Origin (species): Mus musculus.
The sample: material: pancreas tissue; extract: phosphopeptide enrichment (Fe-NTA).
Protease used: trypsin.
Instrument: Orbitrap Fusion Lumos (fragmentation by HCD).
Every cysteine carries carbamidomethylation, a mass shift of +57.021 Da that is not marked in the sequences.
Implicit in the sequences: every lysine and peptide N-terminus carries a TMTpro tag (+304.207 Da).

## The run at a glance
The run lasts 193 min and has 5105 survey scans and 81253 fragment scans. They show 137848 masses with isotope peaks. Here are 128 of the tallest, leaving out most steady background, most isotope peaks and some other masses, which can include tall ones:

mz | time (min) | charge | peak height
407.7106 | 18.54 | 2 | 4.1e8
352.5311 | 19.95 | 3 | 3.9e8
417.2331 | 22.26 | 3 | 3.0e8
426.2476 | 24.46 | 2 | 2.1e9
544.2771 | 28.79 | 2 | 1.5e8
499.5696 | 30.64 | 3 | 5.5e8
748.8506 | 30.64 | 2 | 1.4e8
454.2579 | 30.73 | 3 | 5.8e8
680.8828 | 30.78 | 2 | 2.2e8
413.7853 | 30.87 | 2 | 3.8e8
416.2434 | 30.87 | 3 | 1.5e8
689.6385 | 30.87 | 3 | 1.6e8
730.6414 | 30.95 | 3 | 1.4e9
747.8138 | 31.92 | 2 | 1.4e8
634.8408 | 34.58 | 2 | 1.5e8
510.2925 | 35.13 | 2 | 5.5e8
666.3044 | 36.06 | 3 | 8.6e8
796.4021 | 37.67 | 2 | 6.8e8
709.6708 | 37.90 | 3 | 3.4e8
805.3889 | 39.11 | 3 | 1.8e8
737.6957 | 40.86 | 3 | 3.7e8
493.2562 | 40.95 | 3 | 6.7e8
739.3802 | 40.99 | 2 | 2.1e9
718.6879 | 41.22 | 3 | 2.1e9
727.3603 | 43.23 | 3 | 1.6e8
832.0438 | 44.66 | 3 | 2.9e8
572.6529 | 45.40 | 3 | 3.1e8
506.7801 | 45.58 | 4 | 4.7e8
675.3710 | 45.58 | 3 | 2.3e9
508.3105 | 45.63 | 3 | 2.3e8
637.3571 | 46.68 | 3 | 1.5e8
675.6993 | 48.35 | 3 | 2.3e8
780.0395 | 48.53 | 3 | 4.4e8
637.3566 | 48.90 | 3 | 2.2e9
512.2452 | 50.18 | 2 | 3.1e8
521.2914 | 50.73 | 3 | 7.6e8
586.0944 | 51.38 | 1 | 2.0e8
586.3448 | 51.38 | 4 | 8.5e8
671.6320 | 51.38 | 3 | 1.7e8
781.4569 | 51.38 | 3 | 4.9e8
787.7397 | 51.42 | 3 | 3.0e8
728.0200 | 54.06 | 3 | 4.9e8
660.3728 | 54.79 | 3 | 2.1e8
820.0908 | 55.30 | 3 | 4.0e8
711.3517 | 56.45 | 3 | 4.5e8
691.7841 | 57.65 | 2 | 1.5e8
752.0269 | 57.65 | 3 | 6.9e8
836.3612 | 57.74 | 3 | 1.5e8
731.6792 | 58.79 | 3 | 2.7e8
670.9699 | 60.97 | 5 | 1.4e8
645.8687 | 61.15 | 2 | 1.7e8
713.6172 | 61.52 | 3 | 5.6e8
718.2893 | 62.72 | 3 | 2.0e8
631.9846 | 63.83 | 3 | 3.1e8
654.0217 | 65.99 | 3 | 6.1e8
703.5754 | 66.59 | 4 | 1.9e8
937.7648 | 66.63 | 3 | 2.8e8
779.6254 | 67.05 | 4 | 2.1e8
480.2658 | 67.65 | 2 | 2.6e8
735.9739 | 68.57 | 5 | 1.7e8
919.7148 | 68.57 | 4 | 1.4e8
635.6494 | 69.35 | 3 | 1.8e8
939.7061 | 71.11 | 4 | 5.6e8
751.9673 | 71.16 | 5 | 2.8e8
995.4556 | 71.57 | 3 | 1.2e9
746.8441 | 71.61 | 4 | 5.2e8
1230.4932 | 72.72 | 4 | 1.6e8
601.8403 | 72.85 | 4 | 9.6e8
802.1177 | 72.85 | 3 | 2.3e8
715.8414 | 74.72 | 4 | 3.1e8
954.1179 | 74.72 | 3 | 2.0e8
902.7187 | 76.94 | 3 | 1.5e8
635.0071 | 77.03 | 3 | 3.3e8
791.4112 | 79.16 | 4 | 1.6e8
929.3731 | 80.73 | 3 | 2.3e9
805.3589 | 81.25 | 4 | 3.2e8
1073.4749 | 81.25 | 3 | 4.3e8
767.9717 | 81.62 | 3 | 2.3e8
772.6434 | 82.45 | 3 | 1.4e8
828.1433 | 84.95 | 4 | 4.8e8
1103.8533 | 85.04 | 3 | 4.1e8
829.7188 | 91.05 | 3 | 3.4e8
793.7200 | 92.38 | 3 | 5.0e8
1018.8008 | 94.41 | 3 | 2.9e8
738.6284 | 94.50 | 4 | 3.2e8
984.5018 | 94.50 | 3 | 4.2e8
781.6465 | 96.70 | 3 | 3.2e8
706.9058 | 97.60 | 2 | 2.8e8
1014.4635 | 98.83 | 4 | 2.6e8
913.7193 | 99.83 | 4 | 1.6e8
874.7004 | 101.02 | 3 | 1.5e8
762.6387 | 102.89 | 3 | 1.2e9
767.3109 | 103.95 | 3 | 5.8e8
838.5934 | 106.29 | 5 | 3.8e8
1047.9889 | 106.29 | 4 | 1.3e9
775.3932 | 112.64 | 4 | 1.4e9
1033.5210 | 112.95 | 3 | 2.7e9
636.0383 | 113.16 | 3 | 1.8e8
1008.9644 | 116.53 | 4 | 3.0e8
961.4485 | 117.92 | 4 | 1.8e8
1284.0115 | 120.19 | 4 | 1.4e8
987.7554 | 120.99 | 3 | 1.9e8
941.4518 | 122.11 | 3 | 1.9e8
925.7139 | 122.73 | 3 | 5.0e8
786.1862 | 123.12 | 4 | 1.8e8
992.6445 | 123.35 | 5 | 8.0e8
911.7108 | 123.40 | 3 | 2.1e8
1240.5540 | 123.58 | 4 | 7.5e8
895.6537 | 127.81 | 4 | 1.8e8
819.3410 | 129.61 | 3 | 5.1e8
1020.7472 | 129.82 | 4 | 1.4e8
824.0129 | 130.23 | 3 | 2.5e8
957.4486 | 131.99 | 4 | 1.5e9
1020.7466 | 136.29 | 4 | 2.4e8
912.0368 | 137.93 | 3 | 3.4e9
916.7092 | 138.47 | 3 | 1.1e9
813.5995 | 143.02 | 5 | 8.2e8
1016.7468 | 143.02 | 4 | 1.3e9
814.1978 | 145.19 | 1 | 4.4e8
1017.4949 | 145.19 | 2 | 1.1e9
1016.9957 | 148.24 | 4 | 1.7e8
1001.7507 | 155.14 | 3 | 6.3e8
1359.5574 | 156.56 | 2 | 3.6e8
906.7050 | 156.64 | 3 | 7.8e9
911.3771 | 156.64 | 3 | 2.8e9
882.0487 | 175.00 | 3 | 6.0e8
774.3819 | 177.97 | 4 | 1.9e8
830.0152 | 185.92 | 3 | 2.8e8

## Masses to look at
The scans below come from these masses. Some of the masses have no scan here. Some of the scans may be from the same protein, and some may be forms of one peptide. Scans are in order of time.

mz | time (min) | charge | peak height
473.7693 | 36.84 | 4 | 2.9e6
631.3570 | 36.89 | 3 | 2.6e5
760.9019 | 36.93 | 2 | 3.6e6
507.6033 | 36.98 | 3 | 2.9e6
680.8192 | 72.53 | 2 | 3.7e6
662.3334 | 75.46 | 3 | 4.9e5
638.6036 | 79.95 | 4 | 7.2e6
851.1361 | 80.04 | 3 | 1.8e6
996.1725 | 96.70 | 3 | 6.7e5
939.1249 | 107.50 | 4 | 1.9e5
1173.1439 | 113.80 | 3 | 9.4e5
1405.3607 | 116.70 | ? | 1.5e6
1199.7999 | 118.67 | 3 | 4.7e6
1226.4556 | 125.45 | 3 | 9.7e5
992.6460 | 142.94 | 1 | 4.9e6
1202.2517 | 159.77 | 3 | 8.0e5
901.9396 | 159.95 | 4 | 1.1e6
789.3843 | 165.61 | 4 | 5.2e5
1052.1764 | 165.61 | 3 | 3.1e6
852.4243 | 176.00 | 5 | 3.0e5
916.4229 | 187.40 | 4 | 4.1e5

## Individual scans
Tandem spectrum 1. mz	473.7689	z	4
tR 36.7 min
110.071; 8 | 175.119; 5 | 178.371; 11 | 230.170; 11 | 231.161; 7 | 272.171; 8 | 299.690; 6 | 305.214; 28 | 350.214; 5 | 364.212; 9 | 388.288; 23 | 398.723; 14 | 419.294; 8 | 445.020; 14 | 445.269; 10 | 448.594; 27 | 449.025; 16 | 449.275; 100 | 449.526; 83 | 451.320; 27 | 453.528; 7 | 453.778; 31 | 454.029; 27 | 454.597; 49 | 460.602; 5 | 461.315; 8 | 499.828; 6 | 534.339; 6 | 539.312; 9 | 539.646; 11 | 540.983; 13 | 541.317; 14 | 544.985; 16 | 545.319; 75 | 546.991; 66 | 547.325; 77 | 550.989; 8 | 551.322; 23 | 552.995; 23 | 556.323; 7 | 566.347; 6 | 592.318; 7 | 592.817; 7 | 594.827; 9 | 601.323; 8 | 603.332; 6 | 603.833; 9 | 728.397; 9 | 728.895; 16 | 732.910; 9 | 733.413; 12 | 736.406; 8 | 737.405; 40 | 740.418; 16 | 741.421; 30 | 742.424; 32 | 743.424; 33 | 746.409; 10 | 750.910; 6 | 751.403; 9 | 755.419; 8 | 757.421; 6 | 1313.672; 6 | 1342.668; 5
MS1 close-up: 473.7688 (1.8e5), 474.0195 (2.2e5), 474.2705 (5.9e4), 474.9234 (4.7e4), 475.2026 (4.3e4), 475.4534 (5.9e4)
Best candidate: RHES(ph)KDK (99%)
Protein: Arginine/serine-rich coiled-coil protein 2 (Rsrc2, S4R2L4)
Peak labels: 110.071 is Imm-H; 231.161 is b1 2+; 299.690 is b2 2+; 305.214 is intact tag; 364.212 is b3 2+; 398.723 is b4-H3PO4 2+; 449.275 is precursor-H3PO4 4+; 449.526 is precursor-H3PO4 4+ isotope; 451.320 is y1; 461.315 is b1; 499.828 is y3 2+; 534.339 is y4-H3PO4 2+; 566.347 is y2

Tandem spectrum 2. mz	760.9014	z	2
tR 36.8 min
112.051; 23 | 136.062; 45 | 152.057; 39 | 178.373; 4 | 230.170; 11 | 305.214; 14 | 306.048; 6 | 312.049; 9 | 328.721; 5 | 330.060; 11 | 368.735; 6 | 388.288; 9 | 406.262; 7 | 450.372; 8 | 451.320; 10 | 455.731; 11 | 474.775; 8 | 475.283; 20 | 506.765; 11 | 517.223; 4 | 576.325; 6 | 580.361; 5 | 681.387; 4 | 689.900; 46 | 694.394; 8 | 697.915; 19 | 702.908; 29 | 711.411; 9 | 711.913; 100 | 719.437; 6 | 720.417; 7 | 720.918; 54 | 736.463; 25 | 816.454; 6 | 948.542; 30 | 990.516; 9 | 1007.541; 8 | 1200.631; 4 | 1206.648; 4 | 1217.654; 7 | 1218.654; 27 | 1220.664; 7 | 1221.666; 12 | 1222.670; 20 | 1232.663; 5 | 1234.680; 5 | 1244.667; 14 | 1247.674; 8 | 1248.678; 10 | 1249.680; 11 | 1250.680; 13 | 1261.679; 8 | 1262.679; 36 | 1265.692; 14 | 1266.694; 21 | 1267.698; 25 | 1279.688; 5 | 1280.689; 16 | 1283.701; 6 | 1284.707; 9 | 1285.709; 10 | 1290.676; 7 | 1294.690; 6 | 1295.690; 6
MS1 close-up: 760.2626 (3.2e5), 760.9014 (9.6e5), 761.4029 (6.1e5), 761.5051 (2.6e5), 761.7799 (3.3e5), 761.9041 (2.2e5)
Best candidate: TS(ph)PDREK (99%)
Protein: Arginine/serine-rich coiled-coil protein 2 (Rsrc2, S4R2L4)
Peak labels: 305.214 is intact tag; 406.262 is b1; 451.320 is y1; 474.775 is y5 2+; 475.283 is b2-H3PO4; 580.361 is y2; 711.913 is precursor-H3PO4 2+; 719.437 is y3-NH3; 736.463 is y3; 948.542 is y5

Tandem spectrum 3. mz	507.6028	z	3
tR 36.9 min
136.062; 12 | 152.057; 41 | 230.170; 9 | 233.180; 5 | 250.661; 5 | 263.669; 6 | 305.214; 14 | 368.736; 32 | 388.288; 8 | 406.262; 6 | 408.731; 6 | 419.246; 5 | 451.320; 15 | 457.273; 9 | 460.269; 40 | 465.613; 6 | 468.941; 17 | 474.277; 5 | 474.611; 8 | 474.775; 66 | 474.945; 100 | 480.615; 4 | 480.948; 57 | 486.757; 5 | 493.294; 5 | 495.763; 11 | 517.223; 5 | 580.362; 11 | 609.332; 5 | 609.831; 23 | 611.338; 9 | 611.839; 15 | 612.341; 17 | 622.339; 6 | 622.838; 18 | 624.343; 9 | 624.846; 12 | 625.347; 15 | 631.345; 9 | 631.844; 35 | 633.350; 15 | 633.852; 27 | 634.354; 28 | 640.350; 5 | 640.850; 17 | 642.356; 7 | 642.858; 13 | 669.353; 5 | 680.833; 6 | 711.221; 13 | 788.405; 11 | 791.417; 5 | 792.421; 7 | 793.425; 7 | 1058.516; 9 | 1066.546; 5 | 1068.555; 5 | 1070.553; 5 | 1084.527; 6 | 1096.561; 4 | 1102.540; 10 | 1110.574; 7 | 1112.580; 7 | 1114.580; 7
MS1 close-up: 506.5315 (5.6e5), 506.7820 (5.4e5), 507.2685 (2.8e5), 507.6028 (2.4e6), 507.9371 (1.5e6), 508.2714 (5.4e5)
The same neutral mass as scan 2, in a different charge state and at about the same time. The peaks in common include scan 2's b1, y1, y2 and y5 2+.
Best candidate: TS(ph)PDREK (99%)
Protein: Arginine/serine-rich coiled-coil protein 2 (Rsrc2, S4R2L4)
Peak labels: 305.214 is intact tag; 368.736 is y3 2+; 406.262 is b1; 451.320 is y1; 474.775 is y5 2+; 474.945 is precursor-H3PO4 3+; 486.757 is b6-H3PO4 2+; 580.362 is y2

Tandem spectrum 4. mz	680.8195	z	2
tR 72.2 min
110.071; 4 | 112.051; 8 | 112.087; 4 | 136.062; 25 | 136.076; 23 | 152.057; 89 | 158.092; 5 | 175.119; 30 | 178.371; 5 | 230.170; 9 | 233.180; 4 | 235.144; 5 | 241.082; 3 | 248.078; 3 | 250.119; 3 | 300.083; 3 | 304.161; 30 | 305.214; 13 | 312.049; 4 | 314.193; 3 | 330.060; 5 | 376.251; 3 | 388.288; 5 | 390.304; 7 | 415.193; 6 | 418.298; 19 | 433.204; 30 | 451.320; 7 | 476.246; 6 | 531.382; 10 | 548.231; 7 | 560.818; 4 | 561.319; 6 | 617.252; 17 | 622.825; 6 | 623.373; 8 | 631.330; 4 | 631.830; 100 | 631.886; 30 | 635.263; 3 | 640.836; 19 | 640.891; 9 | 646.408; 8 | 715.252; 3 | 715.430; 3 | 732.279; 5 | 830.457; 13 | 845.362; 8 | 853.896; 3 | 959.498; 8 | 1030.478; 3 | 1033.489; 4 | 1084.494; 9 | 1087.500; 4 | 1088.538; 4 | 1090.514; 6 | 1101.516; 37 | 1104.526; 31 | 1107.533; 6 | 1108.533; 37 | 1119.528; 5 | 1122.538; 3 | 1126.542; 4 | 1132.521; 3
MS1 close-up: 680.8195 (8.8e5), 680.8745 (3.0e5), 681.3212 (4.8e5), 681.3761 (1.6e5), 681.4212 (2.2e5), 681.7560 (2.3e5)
Best candidate: LLDS(ph)DEER (99%)
Protein: Transmembrane protein 87A (Tmem87a, Q8BXN9)
Peak labels: 112.087 is Imm-R-NH3; 158.092 is y1-NH3; 175.119 is y1; 304.161 is y2; 305.214 is intact tag; 390.304 is a1; 415.193 is y3-H2O; 418.298 is b1; 433.204 is y3; 531.382 is b2; 548.231 is y4; 617.252 is y5-H3PO4; 631.830 is precursor-H3PO4 2+; 646.408 is b3; 715.430 is b4-H3PO4; 732.279 is y6-H3PO4; 830.457 is b5-H3PO4; 845.362 is y7-H3PO4; 959.498 is b6-H3PO4; 1088.538 is b7-H3PO4

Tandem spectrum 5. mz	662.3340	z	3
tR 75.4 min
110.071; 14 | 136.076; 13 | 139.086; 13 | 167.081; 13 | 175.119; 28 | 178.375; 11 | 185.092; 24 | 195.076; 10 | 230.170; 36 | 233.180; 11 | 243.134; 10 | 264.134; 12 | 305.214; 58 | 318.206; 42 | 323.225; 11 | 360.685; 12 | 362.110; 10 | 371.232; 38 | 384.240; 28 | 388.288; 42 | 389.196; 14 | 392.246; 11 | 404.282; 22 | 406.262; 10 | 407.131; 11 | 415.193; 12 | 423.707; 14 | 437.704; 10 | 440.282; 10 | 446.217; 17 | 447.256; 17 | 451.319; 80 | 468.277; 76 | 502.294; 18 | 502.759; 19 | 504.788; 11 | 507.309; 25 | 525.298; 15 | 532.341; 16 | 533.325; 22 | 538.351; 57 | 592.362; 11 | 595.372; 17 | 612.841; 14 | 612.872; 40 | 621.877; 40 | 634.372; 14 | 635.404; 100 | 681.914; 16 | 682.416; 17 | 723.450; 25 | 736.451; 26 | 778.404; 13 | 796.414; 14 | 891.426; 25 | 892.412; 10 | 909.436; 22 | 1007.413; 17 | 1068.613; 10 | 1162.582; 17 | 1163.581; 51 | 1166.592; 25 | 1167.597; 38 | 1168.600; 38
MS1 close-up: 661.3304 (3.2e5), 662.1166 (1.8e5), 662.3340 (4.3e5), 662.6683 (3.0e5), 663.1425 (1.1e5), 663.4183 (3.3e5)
Best candidate: YSS(ph)NGNLETPSK (65%) or YS(ph)SNGNLETPSK (30%)
Protein: Occludin (Ocln, Q61146)
Peak labels for the leading candidate: 136.076 is Imm-Y; 305.214 is intact tag; 318.206 is y3 2+; 440.282 is a1; 451.319 is y1; 468.277 is b1; 538.351 is y2; 635.404 is y3; 736.451 is y4; 909.436 is b6-H3PO4; 1007.413 is b6

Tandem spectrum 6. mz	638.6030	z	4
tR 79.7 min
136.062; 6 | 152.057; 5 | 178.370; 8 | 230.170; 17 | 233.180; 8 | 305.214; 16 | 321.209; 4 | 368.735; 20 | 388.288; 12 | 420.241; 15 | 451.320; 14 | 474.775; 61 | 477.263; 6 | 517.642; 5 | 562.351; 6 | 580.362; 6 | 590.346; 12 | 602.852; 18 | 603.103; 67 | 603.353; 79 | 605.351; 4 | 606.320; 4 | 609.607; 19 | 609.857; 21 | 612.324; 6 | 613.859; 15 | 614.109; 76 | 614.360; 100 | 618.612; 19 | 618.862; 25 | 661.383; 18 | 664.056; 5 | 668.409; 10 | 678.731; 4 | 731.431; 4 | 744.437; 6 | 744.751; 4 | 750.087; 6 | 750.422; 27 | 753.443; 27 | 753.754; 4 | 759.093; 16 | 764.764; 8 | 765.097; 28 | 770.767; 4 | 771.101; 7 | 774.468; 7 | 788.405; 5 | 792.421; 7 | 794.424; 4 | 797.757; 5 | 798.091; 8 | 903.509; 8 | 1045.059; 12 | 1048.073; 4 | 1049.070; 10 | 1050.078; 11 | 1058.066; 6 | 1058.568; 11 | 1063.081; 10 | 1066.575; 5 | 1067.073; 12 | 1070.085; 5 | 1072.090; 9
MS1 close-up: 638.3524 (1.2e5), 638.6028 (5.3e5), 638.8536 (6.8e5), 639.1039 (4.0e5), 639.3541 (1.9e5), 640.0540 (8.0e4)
Relative to scan 2, this peptide measures about 1030.59 Da heavier. Recurring here: that scan's y1, y2 and y5 2+.
Best candidate: DGLALEKTS(ph)PDREK (90%) or DGLALEKT(ph)SPDREK (5%)
Protein: Arginine/serine-rich coiled-coil protein 2 (Rsrc2, S4R2L4)
Peak labels for the leading candidate: 305.214 is intact tag; 368.735 is y3 2+; 420.241 is b1; 451.320 is y1; 474.775 is y5 2+; 477.263 is b2; 562.351 is a3; 580.362 is y2; 590.346 is b3; 614.109 is precursor-H3PO4 4+; 614.360 is precursor-H3PO4 4+ isotope; 661.383 is b4; 668.409 is b7 2+; 753.443 is b9-H3PO4 2+; 774.468 is b5; 903.509 is b6; 1058.066 is y13-NH3 2+; 1058.568 is y13-NH3 2+ isotope; 1066.575 is y13 2+; 1067.073 is y13 2+ isotope

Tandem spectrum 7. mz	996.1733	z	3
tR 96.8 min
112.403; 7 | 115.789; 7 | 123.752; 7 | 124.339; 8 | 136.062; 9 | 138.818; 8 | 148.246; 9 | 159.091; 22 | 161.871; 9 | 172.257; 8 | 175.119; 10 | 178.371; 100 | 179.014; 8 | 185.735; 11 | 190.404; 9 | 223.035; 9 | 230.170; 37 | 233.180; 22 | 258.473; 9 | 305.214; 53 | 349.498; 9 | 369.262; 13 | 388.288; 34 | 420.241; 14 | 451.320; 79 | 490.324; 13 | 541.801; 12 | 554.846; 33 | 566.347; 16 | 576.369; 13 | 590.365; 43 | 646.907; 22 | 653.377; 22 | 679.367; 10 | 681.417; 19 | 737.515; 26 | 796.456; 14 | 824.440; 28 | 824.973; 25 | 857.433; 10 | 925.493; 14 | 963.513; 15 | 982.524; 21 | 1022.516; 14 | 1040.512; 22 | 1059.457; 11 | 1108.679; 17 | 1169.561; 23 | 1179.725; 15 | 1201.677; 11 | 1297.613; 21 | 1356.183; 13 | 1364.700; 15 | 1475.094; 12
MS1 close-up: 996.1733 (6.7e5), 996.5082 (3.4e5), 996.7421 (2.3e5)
Best candidate: KLEEALS(ph)TEGAEDTGNSDK (95%)
Protein: Protein phosphatase 1G (Ppm1g, Q61074)
Peak labels: 305.214 is intact tag; 369.262 is b1 2+; 451.320 is y1; 490.324 is b3 2+; 554.846 is b4 2+; 566.347 is y2; 590.365 is b5 2+; 646.907 is b6 2+; 653.377 is y3; 681.417 is b7-H3PO4 2+; 737.515 is b1; 796.456 is b9-H3PO4 2+; 824.440 is y5; 824.973 is b10-H3PO4 2+; 925.493 is y6; 963.513 is precursor-H3PO4 3+; 982.524 is b13-H3PO4 2+; 1022.516 is y7-H2O; 1040.512 is y7; 1108.679 is b4; 1169.561 is y8; 1179.725 is b5; 1297.613 is y10

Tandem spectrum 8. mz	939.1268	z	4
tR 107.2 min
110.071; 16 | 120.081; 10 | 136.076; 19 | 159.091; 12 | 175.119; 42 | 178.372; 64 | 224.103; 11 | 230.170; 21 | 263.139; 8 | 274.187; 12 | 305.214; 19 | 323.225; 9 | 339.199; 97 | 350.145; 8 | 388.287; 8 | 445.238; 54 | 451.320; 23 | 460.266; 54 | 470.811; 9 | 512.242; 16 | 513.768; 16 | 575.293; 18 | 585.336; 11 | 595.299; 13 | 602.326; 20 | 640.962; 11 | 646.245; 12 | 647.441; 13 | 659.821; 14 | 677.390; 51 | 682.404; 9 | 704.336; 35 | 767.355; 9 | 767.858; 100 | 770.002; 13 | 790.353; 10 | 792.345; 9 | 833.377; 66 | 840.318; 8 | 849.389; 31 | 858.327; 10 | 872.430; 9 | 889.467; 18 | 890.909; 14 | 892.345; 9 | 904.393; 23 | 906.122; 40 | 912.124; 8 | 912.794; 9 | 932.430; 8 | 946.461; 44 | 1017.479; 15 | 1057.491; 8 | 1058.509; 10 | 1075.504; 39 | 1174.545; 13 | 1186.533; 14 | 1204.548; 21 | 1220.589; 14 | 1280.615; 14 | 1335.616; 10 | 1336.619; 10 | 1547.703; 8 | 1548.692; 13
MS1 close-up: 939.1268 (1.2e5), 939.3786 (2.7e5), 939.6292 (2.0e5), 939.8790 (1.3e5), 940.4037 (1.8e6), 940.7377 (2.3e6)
Best candidate: RTDPDHYETDYT(ph)TGGES(ph)CEELEEDWVR (70%) or RTDPDHYETDYT(ph)T(ph)GGESCEELEEDWVR (20%) or RTDPDHYETDYTT(ph)GGES(ph)CEELEEDWVR (5%)
Protein: Occludin (Ocln, Q61146)
Peak labels for the leading candidate: 110.071 is Imm-H; 136.076 is Imm-Y; 159.091 is Imm-W; 175.119 is y1; 274.187 is y2; 305.214 is intact tag; 339.199 is b3 2+; 350.145 is internal PDH; 445.238 is b5 2+; 460.266 is y3; 512.242 is b10 3+; 513.768 is b6 2+; 575.293 is y4; 595.299 is b7 2+; 659.821 is b8 2+; 677.390 is b3; 704.336 is y5; 767.858 is b10 2+; 833.377 is y6; 849.389 is b11 2+; 889.467 is b5; 890.909 is b12-H3PO4 2+; 946.461 is y7; 1057.491 is y8-H2O; 1075.504 is y8; 1186.533 is y9-H2O; 1204.548 is y9

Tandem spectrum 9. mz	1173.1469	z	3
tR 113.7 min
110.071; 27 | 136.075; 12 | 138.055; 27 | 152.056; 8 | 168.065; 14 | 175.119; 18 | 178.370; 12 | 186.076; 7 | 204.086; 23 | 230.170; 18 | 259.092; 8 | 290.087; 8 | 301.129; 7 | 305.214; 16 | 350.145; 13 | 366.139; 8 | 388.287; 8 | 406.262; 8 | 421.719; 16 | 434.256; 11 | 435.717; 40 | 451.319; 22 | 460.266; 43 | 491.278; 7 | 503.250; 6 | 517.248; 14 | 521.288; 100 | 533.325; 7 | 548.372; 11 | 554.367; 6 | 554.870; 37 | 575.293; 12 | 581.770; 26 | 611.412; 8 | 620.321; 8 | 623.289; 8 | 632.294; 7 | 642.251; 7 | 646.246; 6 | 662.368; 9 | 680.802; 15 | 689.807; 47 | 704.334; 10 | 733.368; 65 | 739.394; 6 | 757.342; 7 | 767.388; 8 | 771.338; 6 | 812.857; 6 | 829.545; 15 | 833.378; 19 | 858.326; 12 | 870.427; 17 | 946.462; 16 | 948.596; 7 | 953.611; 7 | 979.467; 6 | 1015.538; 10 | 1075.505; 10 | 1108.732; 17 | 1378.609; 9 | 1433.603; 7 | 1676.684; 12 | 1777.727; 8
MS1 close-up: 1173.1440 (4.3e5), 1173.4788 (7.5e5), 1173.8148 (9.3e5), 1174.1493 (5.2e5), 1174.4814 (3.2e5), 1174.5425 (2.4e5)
Best candidate: TDPDHYETDYTTGGES(ph)CEELEEDWVR (98%)
Protein: Occludin (Ocln, Q61146)
Peak labels: 110.071 is Imm-H; 136.075 is Imm-Y; 175.119 is y1; 259.092 is internal EE; 301.129 is internal HY; 305.214 is intact tag; 350.145 is internal PDH; 406.262 is b1; 435.717 is b5 2+; 460.266 is y3; 517.248 is b6 2+; 521.288 is b2; 575.293 is y4; 581.770 is b7 2+; 623.289 is b8-H2O 2+; 632.294 is b8 2+; 642.251 is internal PDHYE; 680.802 is b9-H2O 2+; 689.807 is b9 2+; 704.334 is y5; 733.368 is b4; 771.338 is b10 2+; 812.857 is b11-H2O 2+; 833.378 is y6; 870.427 is b5; 946.462 is y7; 1075.505 is y8; 1378.609 is b9; 1433.603 is y11-H3PO4; 1676.684 is y14-H3PO4; 1777.727 is y15-H3PO4

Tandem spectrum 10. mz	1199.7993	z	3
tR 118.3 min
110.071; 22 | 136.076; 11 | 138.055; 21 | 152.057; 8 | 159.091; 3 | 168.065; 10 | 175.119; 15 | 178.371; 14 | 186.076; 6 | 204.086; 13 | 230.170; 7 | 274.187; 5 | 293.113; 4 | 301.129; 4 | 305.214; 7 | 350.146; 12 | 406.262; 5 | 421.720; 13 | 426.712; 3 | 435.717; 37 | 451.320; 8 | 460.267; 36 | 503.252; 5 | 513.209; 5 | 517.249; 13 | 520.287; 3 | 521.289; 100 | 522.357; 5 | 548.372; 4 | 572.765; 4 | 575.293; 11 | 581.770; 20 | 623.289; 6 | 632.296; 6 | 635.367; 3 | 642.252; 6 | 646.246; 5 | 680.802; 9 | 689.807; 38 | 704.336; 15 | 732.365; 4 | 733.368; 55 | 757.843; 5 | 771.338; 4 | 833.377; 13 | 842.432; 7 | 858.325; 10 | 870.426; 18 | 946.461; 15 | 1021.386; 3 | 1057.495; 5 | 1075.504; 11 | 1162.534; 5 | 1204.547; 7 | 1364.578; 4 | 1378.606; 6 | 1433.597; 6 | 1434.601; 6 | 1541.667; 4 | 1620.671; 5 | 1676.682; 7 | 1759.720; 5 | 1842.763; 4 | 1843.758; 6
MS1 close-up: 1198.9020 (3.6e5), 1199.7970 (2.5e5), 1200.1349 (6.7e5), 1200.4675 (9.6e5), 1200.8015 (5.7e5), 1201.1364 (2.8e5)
Relative to scan 9, the neutral mass is about 79.96 Da heavier. Recurring here: that scan's b10 2+, y1, y3, y4, y5, y6, y7 and y8.
Best candidate: TDPDHYETDYTT(ph)GGES(ph)CEELEEDWVR (60%) or TDPDHYETDYT(ph)TGGES(ph)CEELEEDWVR (35%)
Protein: Occludin (Ocln, Q61146)
Peak labels for the leading candidate: 110.071 is Imm-H; 136.076 is Imm-Y; 159.091 is Imm-W; 175.119 is y1; 274.187 is y2; 293.113 is internal YE; 301.129 is internal HY; 305.214 is intact tag; 350.146 is internal PDH; 406.262 is b1; 426.712 is b5-H2O 2+; 435.717 is b5 2+; 460.267 is y3; 513.209 is internal PDHY; 517.249 is b6 2+; 521.289 is b2; 572.765 is b7-H2O 2+; 575.293 is y4; 581.770 is b7 2+; 623.289 is b8-H2O 2+; 632.296 is b8 2+; 642.252 is internal PDHYE; 680.802 is b9-H2O 2+; 689.807 is b9 2+; 704.336 is y5; 733.368 is b4; 771.338 is b10 2+; 833.377 is y6; 842.432 is a5; 870.426 is b5; 946.461 is y7; 1057.495 is y8-H2O; 1075.504 is y8; 1162.534 is b7; 1204.547 is y9; 1364.578 is y10; 1378.606 is b9; 1433.597 is y11-H3PO4; 1434.601 is y11-H3PO4 isotope; 1541.667 is b10; 1676.682 is y14-H3PO4

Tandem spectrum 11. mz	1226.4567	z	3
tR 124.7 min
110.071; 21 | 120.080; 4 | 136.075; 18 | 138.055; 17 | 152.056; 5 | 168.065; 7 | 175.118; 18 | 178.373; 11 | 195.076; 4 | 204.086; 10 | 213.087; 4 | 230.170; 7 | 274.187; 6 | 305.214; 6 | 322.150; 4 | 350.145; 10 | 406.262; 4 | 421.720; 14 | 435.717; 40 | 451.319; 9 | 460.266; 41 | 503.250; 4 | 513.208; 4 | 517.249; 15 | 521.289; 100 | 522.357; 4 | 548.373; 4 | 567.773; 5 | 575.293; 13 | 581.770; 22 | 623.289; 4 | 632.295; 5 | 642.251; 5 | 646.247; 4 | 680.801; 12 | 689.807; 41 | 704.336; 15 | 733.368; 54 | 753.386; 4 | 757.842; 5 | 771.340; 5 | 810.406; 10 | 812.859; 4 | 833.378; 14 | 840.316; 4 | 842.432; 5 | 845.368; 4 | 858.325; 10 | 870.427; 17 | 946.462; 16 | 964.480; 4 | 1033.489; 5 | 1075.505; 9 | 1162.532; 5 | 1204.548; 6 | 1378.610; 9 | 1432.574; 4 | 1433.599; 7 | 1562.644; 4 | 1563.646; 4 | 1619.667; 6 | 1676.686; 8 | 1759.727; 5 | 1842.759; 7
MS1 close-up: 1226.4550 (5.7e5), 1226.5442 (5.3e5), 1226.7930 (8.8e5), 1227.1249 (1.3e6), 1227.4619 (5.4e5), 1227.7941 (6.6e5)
Relative to scan 9, this peptide measures about 159.93 Da heavier. Recurring here: scan 9's b10 2+, y1, y3, y4, y5, y6, y7 and y8.
Best candidate: TDPDHYETDYT(ph)T(ph)GGES(ph)CEELEEDWVR (95%)
Protein: Occludin (Ocln, Q61146)
Peak labels: 110.071 is Imm-H; 136.075 is Imm-Y; 175.118 is y1; 213.087 is internal DP; 274.187 is y2; 305.214 is intact tag; 350.145 is internal PDH; 406.262 is b1; 435.717 is b5 2+; 460.266 is y3; 513.208 is internal PDHY; 517.249 is b6 2+; 521.289 is b2; 575.293 is y4; 581.770 is b7 2+; 623.289 is b8-H2O 2+; 632.295 is b8 2+; 642.251 is internal PDHYE; 680.801 is b9-H2O 2+; 689.807 is b9 2+; 704.336 is y5; 733.368 is b4; 771.340 is b10 2+; 812.859 is b11-H3PO4 2+; 833.378 is y6; 842.432 is a5; 870.427 is b5; 946.462 is y7; 1033.489 is b6; 1075.505 is y8; 1162.532 is b7; 1204.548 is y9; 1378.610 is b9; 1433.599 is y11-H3PO4; 1562.644 is y12-H3PO4; 1563.646 is y12-H3PO4 isotope; 1619.667 is y13-H3PO4; 1676.686 is y14-H3PO4

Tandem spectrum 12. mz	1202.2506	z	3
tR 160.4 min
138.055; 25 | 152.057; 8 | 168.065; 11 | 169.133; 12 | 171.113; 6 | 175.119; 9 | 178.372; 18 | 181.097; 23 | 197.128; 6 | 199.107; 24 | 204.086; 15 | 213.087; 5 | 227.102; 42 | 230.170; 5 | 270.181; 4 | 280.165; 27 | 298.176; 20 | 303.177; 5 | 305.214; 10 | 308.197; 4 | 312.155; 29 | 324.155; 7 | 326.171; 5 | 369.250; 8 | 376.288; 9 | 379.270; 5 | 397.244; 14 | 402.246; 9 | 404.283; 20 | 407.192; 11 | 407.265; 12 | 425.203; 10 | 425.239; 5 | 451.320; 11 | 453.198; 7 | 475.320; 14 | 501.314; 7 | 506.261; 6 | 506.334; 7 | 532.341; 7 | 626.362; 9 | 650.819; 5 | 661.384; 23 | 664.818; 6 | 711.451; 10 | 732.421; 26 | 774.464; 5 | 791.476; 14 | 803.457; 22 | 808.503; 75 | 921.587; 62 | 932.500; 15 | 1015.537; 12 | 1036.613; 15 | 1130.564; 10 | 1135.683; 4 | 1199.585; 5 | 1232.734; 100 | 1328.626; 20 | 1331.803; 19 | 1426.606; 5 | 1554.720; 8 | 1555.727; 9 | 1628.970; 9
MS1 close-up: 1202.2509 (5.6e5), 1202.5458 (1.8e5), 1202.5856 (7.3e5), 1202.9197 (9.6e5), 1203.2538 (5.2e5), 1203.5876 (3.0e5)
Best candidate: VAGEAAET(ph)DS(ph)EPEPEPTVVPVDLPPLVVQR (98%)
Protein: Biogenesis of lysosome-related organelles complex 1 subunit 3 (Bloc1s3, Q5U5M8)
Peak labels: 169.133 is internal VP-CO; 171.113 is internal PT-CO; 175.119 is y1; 181.097 is internal PT-H2O; 197.128 is internal VP; 199.107 is internal PT; 227.102 is internal EP; 280.165 is internal PTV-H2O; 298.176 is internal PTV; 303.177 is y2; 305.214 is intact tag; 308.197 is internal LPP; 312.155 is internal PVD; 324.155 is internal PEP; 326.171 is internal DLP; 376.288 is a1; 397.244 is internal PTVV; 402.246 is y3; 404.283 is b1; 407.265 is internal PPLV; 425.203 is internal PEPT; 425.239 is internal PVDL; 453.198 is internal EPEP; 475.320 is b2; 501.314 is y4; 506.334 is internal PPLVV; 532.341 is b3; 661.384 is b4; 711.451 is y6; 732.421 is b5; 791.476 is y7-NH3; 803.457 is b6; 808.503 is y7; 921.587 is y8; 932.500 is b7; 1015.537 is b8-H3PO4; 1036.613 is y9; 1130.564 is b9-H3PO4; 1135.683 is y10; 1232.734 is y11; 1331.803 is y12; 1426.606 is b11-H3PO4; 1628.970 is y15

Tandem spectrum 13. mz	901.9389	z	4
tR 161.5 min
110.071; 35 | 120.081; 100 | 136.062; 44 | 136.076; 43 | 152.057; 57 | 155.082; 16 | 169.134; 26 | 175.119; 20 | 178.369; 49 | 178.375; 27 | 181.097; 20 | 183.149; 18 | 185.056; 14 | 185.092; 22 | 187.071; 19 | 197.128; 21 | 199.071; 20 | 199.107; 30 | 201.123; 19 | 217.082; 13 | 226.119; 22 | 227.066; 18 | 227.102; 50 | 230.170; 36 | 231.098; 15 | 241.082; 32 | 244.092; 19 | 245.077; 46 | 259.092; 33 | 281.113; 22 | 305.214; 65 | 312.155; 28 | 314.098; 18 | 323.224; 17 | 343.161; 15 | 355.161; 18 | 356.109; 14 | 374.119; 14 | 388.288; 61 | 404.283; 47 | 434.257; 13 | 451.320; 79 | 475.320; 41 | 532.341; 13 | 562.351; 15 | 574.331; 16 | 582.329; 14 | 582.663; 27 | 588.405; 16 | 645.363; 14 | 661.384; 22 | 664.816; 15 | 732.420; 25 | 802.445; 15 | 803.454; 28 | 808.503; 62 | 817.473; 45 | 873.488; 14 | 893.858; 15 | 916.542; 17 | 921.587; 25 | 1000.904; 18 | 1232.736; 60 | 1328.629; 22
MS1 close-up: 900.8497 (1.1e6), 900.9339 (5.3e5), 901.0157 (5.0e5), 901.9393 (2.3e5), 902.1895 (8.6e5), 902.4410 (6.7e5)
Same neutral mass as scan 12, in a different charge state. Recurring here: that scan's b3, b4, b5, b6, y1, y7, y8 and y11.
Best candidate: VAGEAAET(ph)DS(ph)EPEPEPTVVPVDLPPLVVQR (55%) or VAGEAAET(ph)DSEPEPEPT(ph)VVPVDLPPLVVQR (20%) or VAGEAAETDS(ph)EPEPEPT(ph)VVPVDLPPLVVQR (15%)
Protein: Biogenesis of lysosome-related organelles complex 1 subunit 3 (Bloc1s3, Q5U5M8)
Peak labels for the leading candidate: 175.119 is y1; 305.214 is intact tag; 404.283 is b1; 475.320 is b2; 532.341 is b3; 661.384 is b4; 732.420 is b5; 803.454 is b6; 808.503 is y7; 921.587 is y8; 1232.736 is y11

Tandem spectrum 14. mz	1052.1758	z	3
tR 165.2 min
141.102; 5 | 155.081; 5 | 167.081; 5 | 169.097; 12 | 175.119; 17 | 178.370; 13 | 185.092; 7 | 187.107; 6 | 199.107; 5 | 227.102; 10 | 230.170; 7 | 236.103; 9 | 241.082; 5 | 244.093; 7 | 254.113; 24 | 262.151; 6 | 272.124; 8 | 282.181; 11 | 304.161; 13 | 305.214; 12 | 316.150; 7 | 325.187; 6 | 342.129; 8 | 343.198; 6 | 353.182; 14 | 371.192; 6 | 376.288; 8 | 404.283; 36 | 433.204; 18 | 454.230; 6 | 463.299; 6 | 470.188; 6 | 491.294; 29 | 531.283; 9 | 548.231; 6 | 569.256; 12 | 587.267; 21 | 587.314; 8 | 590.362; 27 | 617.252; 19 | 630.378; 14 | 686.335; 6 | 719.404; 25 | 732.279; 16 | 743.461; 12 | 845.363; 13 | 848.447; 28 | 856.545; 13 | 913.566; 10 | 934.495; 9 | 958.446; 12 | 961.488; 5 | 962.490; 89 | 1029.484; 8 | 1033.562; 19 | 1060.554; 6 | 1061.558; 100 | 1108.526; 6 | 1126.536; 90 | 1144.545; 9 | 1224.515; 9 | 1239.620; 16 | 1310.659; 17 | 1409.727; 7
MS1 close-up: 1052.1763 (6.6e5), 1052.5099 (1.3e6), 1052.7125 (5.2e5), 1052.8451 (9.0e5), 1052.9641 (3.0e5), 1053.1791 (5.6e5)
Against scan 4, this peptide measures about 1793.88 Da heavier. Shared peaks include that scan's y1, y2, y3 and y4.
Best candidate: WVEENVPSSVTDVALPALLDS(ph)DEER (99%)
Protein: Transmembrane protein 87A (Tmem87a, Q8BXN9)
Peak labels: 141.102 is internal PA-CO; 167.081 is internal PS-H2O; 169.097 is internal PA; 175.119 is y1; 185.092 is internal PS; 187.107 is internal SV; 244.093 is internal EN; 254.113 is internal PSS-H2O; 272.124 is internal PSS; 282.181 is internal ALP; 304.161 is y2; 305.214 is intact tag; 316.150 is internal VTD; 371.192 is internal VPSS; 433.204 is y3; 463.299 is a1; 491.294 is b1; 548.231 is y4; 587.267 is internal PSSVTD; 590.362 is b2; 617.252 is y5-H3PO4; 719.404 is b3; 732.279 is y6-H3PO4; 845.363 is y7-H3PO4; 848.447 is b4; 934.495 is a5; 958.446 is y8-H3PO4; 962.490 is b5; 1029.484 is y9-H3PO4; 1033.562 is a6; 1061.558 is b6; 1126.536 is y10-H3PO4; 1224.515 is y10; 1239.620 is y11-H3PO4; 1310.659 is y12-H3PO4; 1409.727 is y13-H3PO4

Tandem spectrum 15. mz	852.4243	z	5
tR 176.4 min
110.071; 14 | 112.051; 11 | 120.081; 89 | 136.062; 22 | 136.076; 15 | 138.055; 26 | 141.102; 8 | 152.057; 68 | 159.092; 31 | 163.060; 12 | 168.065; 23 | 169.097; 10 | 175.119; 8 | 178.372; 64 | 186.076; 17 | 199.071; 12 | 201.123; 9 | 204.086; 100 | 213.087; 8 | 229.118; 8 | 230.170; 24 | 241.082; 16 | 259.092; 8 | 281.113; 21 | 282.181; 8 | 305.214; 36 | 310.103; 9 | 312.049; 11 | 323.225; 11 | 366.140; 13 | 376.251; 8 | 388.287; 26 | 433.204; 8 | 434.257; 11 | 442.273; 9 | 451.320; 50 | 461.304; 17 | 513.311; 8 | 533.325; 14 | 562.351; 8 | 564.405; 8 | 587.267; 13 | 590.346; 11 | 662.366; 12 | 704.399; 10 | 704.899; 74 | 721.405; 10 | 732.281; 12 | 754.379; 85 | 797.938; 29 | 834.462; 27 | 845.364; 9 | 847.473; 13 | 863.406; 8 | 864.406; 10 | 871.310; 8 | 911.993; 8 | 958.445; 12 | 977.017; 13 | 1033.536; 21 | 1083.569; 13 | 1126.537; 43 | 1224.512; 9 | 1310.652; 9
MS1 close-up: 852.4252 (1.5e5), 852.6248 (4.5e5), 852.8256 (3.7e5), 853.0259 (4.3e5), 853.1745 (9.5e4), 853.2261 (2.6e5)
Relative to scan 14, this peptide measures about 1103.58 Da heavier. Recurring here: scan 14's y1, y3 and y10.
Best candidate: AQEDDLKWVEENVPSSVTDVALPALLDS(ph)DEER (90%)
Protein: Transmembrane protein 87A (Tmem87a, Q8BXN9)
Peak labels: 159.092 is Imm-W; 175.119 is y1; 282.181 is internal ALP; 305.214 is intact tag; 376.251 is b1; 433.204 is y3; 587.267 is internal PSSVTD; 704.899 is b7 2+; 732.281 is y6-H3PO4; 797.938 is b8 2+; 845.364 is y7-H3PO4; 847.473 is b9 2+; 863.406 is b5; 911.993 is b10 2+; 958.445 is y8-H3PO4; 1033.536 is b12 2+; 1126.537 is y10-H3PO4; 1224.512 is y10; 1310.652 is y12-H3PO4

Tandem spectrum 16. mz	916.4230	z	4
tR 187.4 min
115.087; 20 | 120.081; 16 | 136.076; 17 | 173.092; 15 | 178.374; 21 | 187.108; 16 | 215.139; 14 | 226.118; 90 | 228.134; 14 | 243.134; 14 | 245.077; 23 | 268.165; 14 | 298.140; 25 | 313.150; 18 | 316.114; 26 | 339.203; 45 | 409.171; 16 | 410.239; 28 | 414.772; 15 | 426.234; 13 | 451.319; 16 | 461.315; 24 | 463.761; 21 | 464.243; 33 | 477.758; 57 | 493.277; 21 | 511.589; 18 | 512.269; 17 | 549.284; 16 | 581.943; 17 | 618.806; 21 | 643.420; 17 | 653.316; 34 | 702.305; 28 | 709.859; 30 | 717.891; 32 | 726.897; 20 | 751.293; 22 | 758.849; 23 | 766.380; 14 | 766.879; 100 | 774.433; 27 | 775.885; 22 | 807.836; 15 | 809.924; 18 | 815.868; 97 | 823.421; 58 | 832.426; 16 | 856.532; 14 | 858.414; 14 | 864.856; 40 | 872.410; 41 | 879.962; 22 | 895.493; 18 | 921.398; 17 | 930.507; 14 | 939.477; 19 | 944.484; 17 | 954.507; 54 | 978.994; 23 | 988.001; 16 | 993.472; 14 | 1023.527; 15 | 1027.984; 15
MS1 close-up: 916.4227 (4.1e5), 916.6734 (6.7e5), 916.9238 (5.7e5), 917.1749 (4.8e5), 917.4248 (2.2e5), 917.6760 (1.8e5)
Best candidate: unassigned

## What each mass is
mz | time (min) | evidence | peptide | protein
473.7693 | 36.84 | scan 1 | RHES(ph)KDK | Rsrc2
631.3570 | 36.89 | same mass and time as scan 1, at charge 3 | RHES(ph)KDK | Rsrc2
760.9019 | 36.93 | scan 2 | TS(ph)PDREK | Rsrc2
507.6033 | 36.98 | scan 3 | TS(ph)PDREK | Rsrc2
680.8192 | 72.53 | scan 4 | LLDS(ph)DEER | Tmem87a
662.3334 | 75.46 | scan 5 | YSS(ph)NGNLETPSK (site uncertain) | Ocln
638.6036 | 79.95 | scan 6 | DGLALEKTS(ph)PDREK (site uncertain) | Rsrc2
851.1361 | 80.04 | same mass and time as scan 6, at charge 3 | DGLALEKTS(ph)PDREK (site uncertain) | Rsrc2
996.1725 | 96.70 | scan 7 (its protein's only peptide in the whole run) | KLEEALS(ph)TEGAEDTGNSDK | Ppm1g (rests on one peptide)
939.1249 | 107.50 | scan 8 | RTDPDHYETDYT(ph)TGGES(ph)CEELEEDWVR (site uncertain) | Ocln
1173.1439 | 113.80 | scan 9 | TDPDHYETDYTTGGES(ph)CEELEEDWVR | Ocln
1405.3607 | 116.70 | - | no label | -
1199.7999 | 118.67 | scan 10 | TDPDHYETDYTT(ph)GGES(ph)CEELEEDWVR (site uncertain) | Ocln
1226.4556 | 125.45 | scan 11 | TDPDHYETDYT(ph)T(ph)GGES(ph)CEELEEDWVR | Ocln
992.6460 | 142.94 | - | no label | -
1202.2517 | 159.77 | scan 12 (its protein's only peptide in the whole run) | VAGEAAET(ph)DS(ph)EPEPEPTVVPVDLPPLVVQR | Bloc1s3 (rests on one peptide)
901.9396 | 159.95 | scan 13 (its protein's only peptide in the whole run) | VAGEAAET(ph)DS(ph)EPEPEPTVVPVDLPPLVVQR (site uncertain) | Bloc1s3 (rests on one peptide)
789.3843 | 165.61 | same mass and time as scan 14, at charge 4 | WVEENVPSSVTDVALPALLDS(ph)DEER | Tmem87a
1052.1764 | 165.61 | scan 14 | WVEENVPSSVTDVALPALLDS(ph)DEER | Tmem87a
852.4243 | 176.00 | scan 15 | AQEDDLKWVEENVPSSVTDVALPALLDS(ph)DEER | Tmem87a
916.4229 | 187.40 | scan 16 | no label | -

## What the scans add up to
- Scans 1, 2, 3 and 6: 3 peptides of Arginine/serine-rich coiled-coil protein 2 (Rsrc2, S4R2L4). These scans cover residues 9-22 and 71-77 of its 434 residues.
- Scans 4, 14 and 15: 3 peptides of Transmembrane protein 87A (Tmem87a, Q8BXN9). These scans cover residues 513-544 of its 555 residues.
- Scans 5, 8, 9, 10 and 11: 3 peptides of Occludin (Ocln, Q61146). These scans cover residues 367-378 and 391-417 of its 521 residues.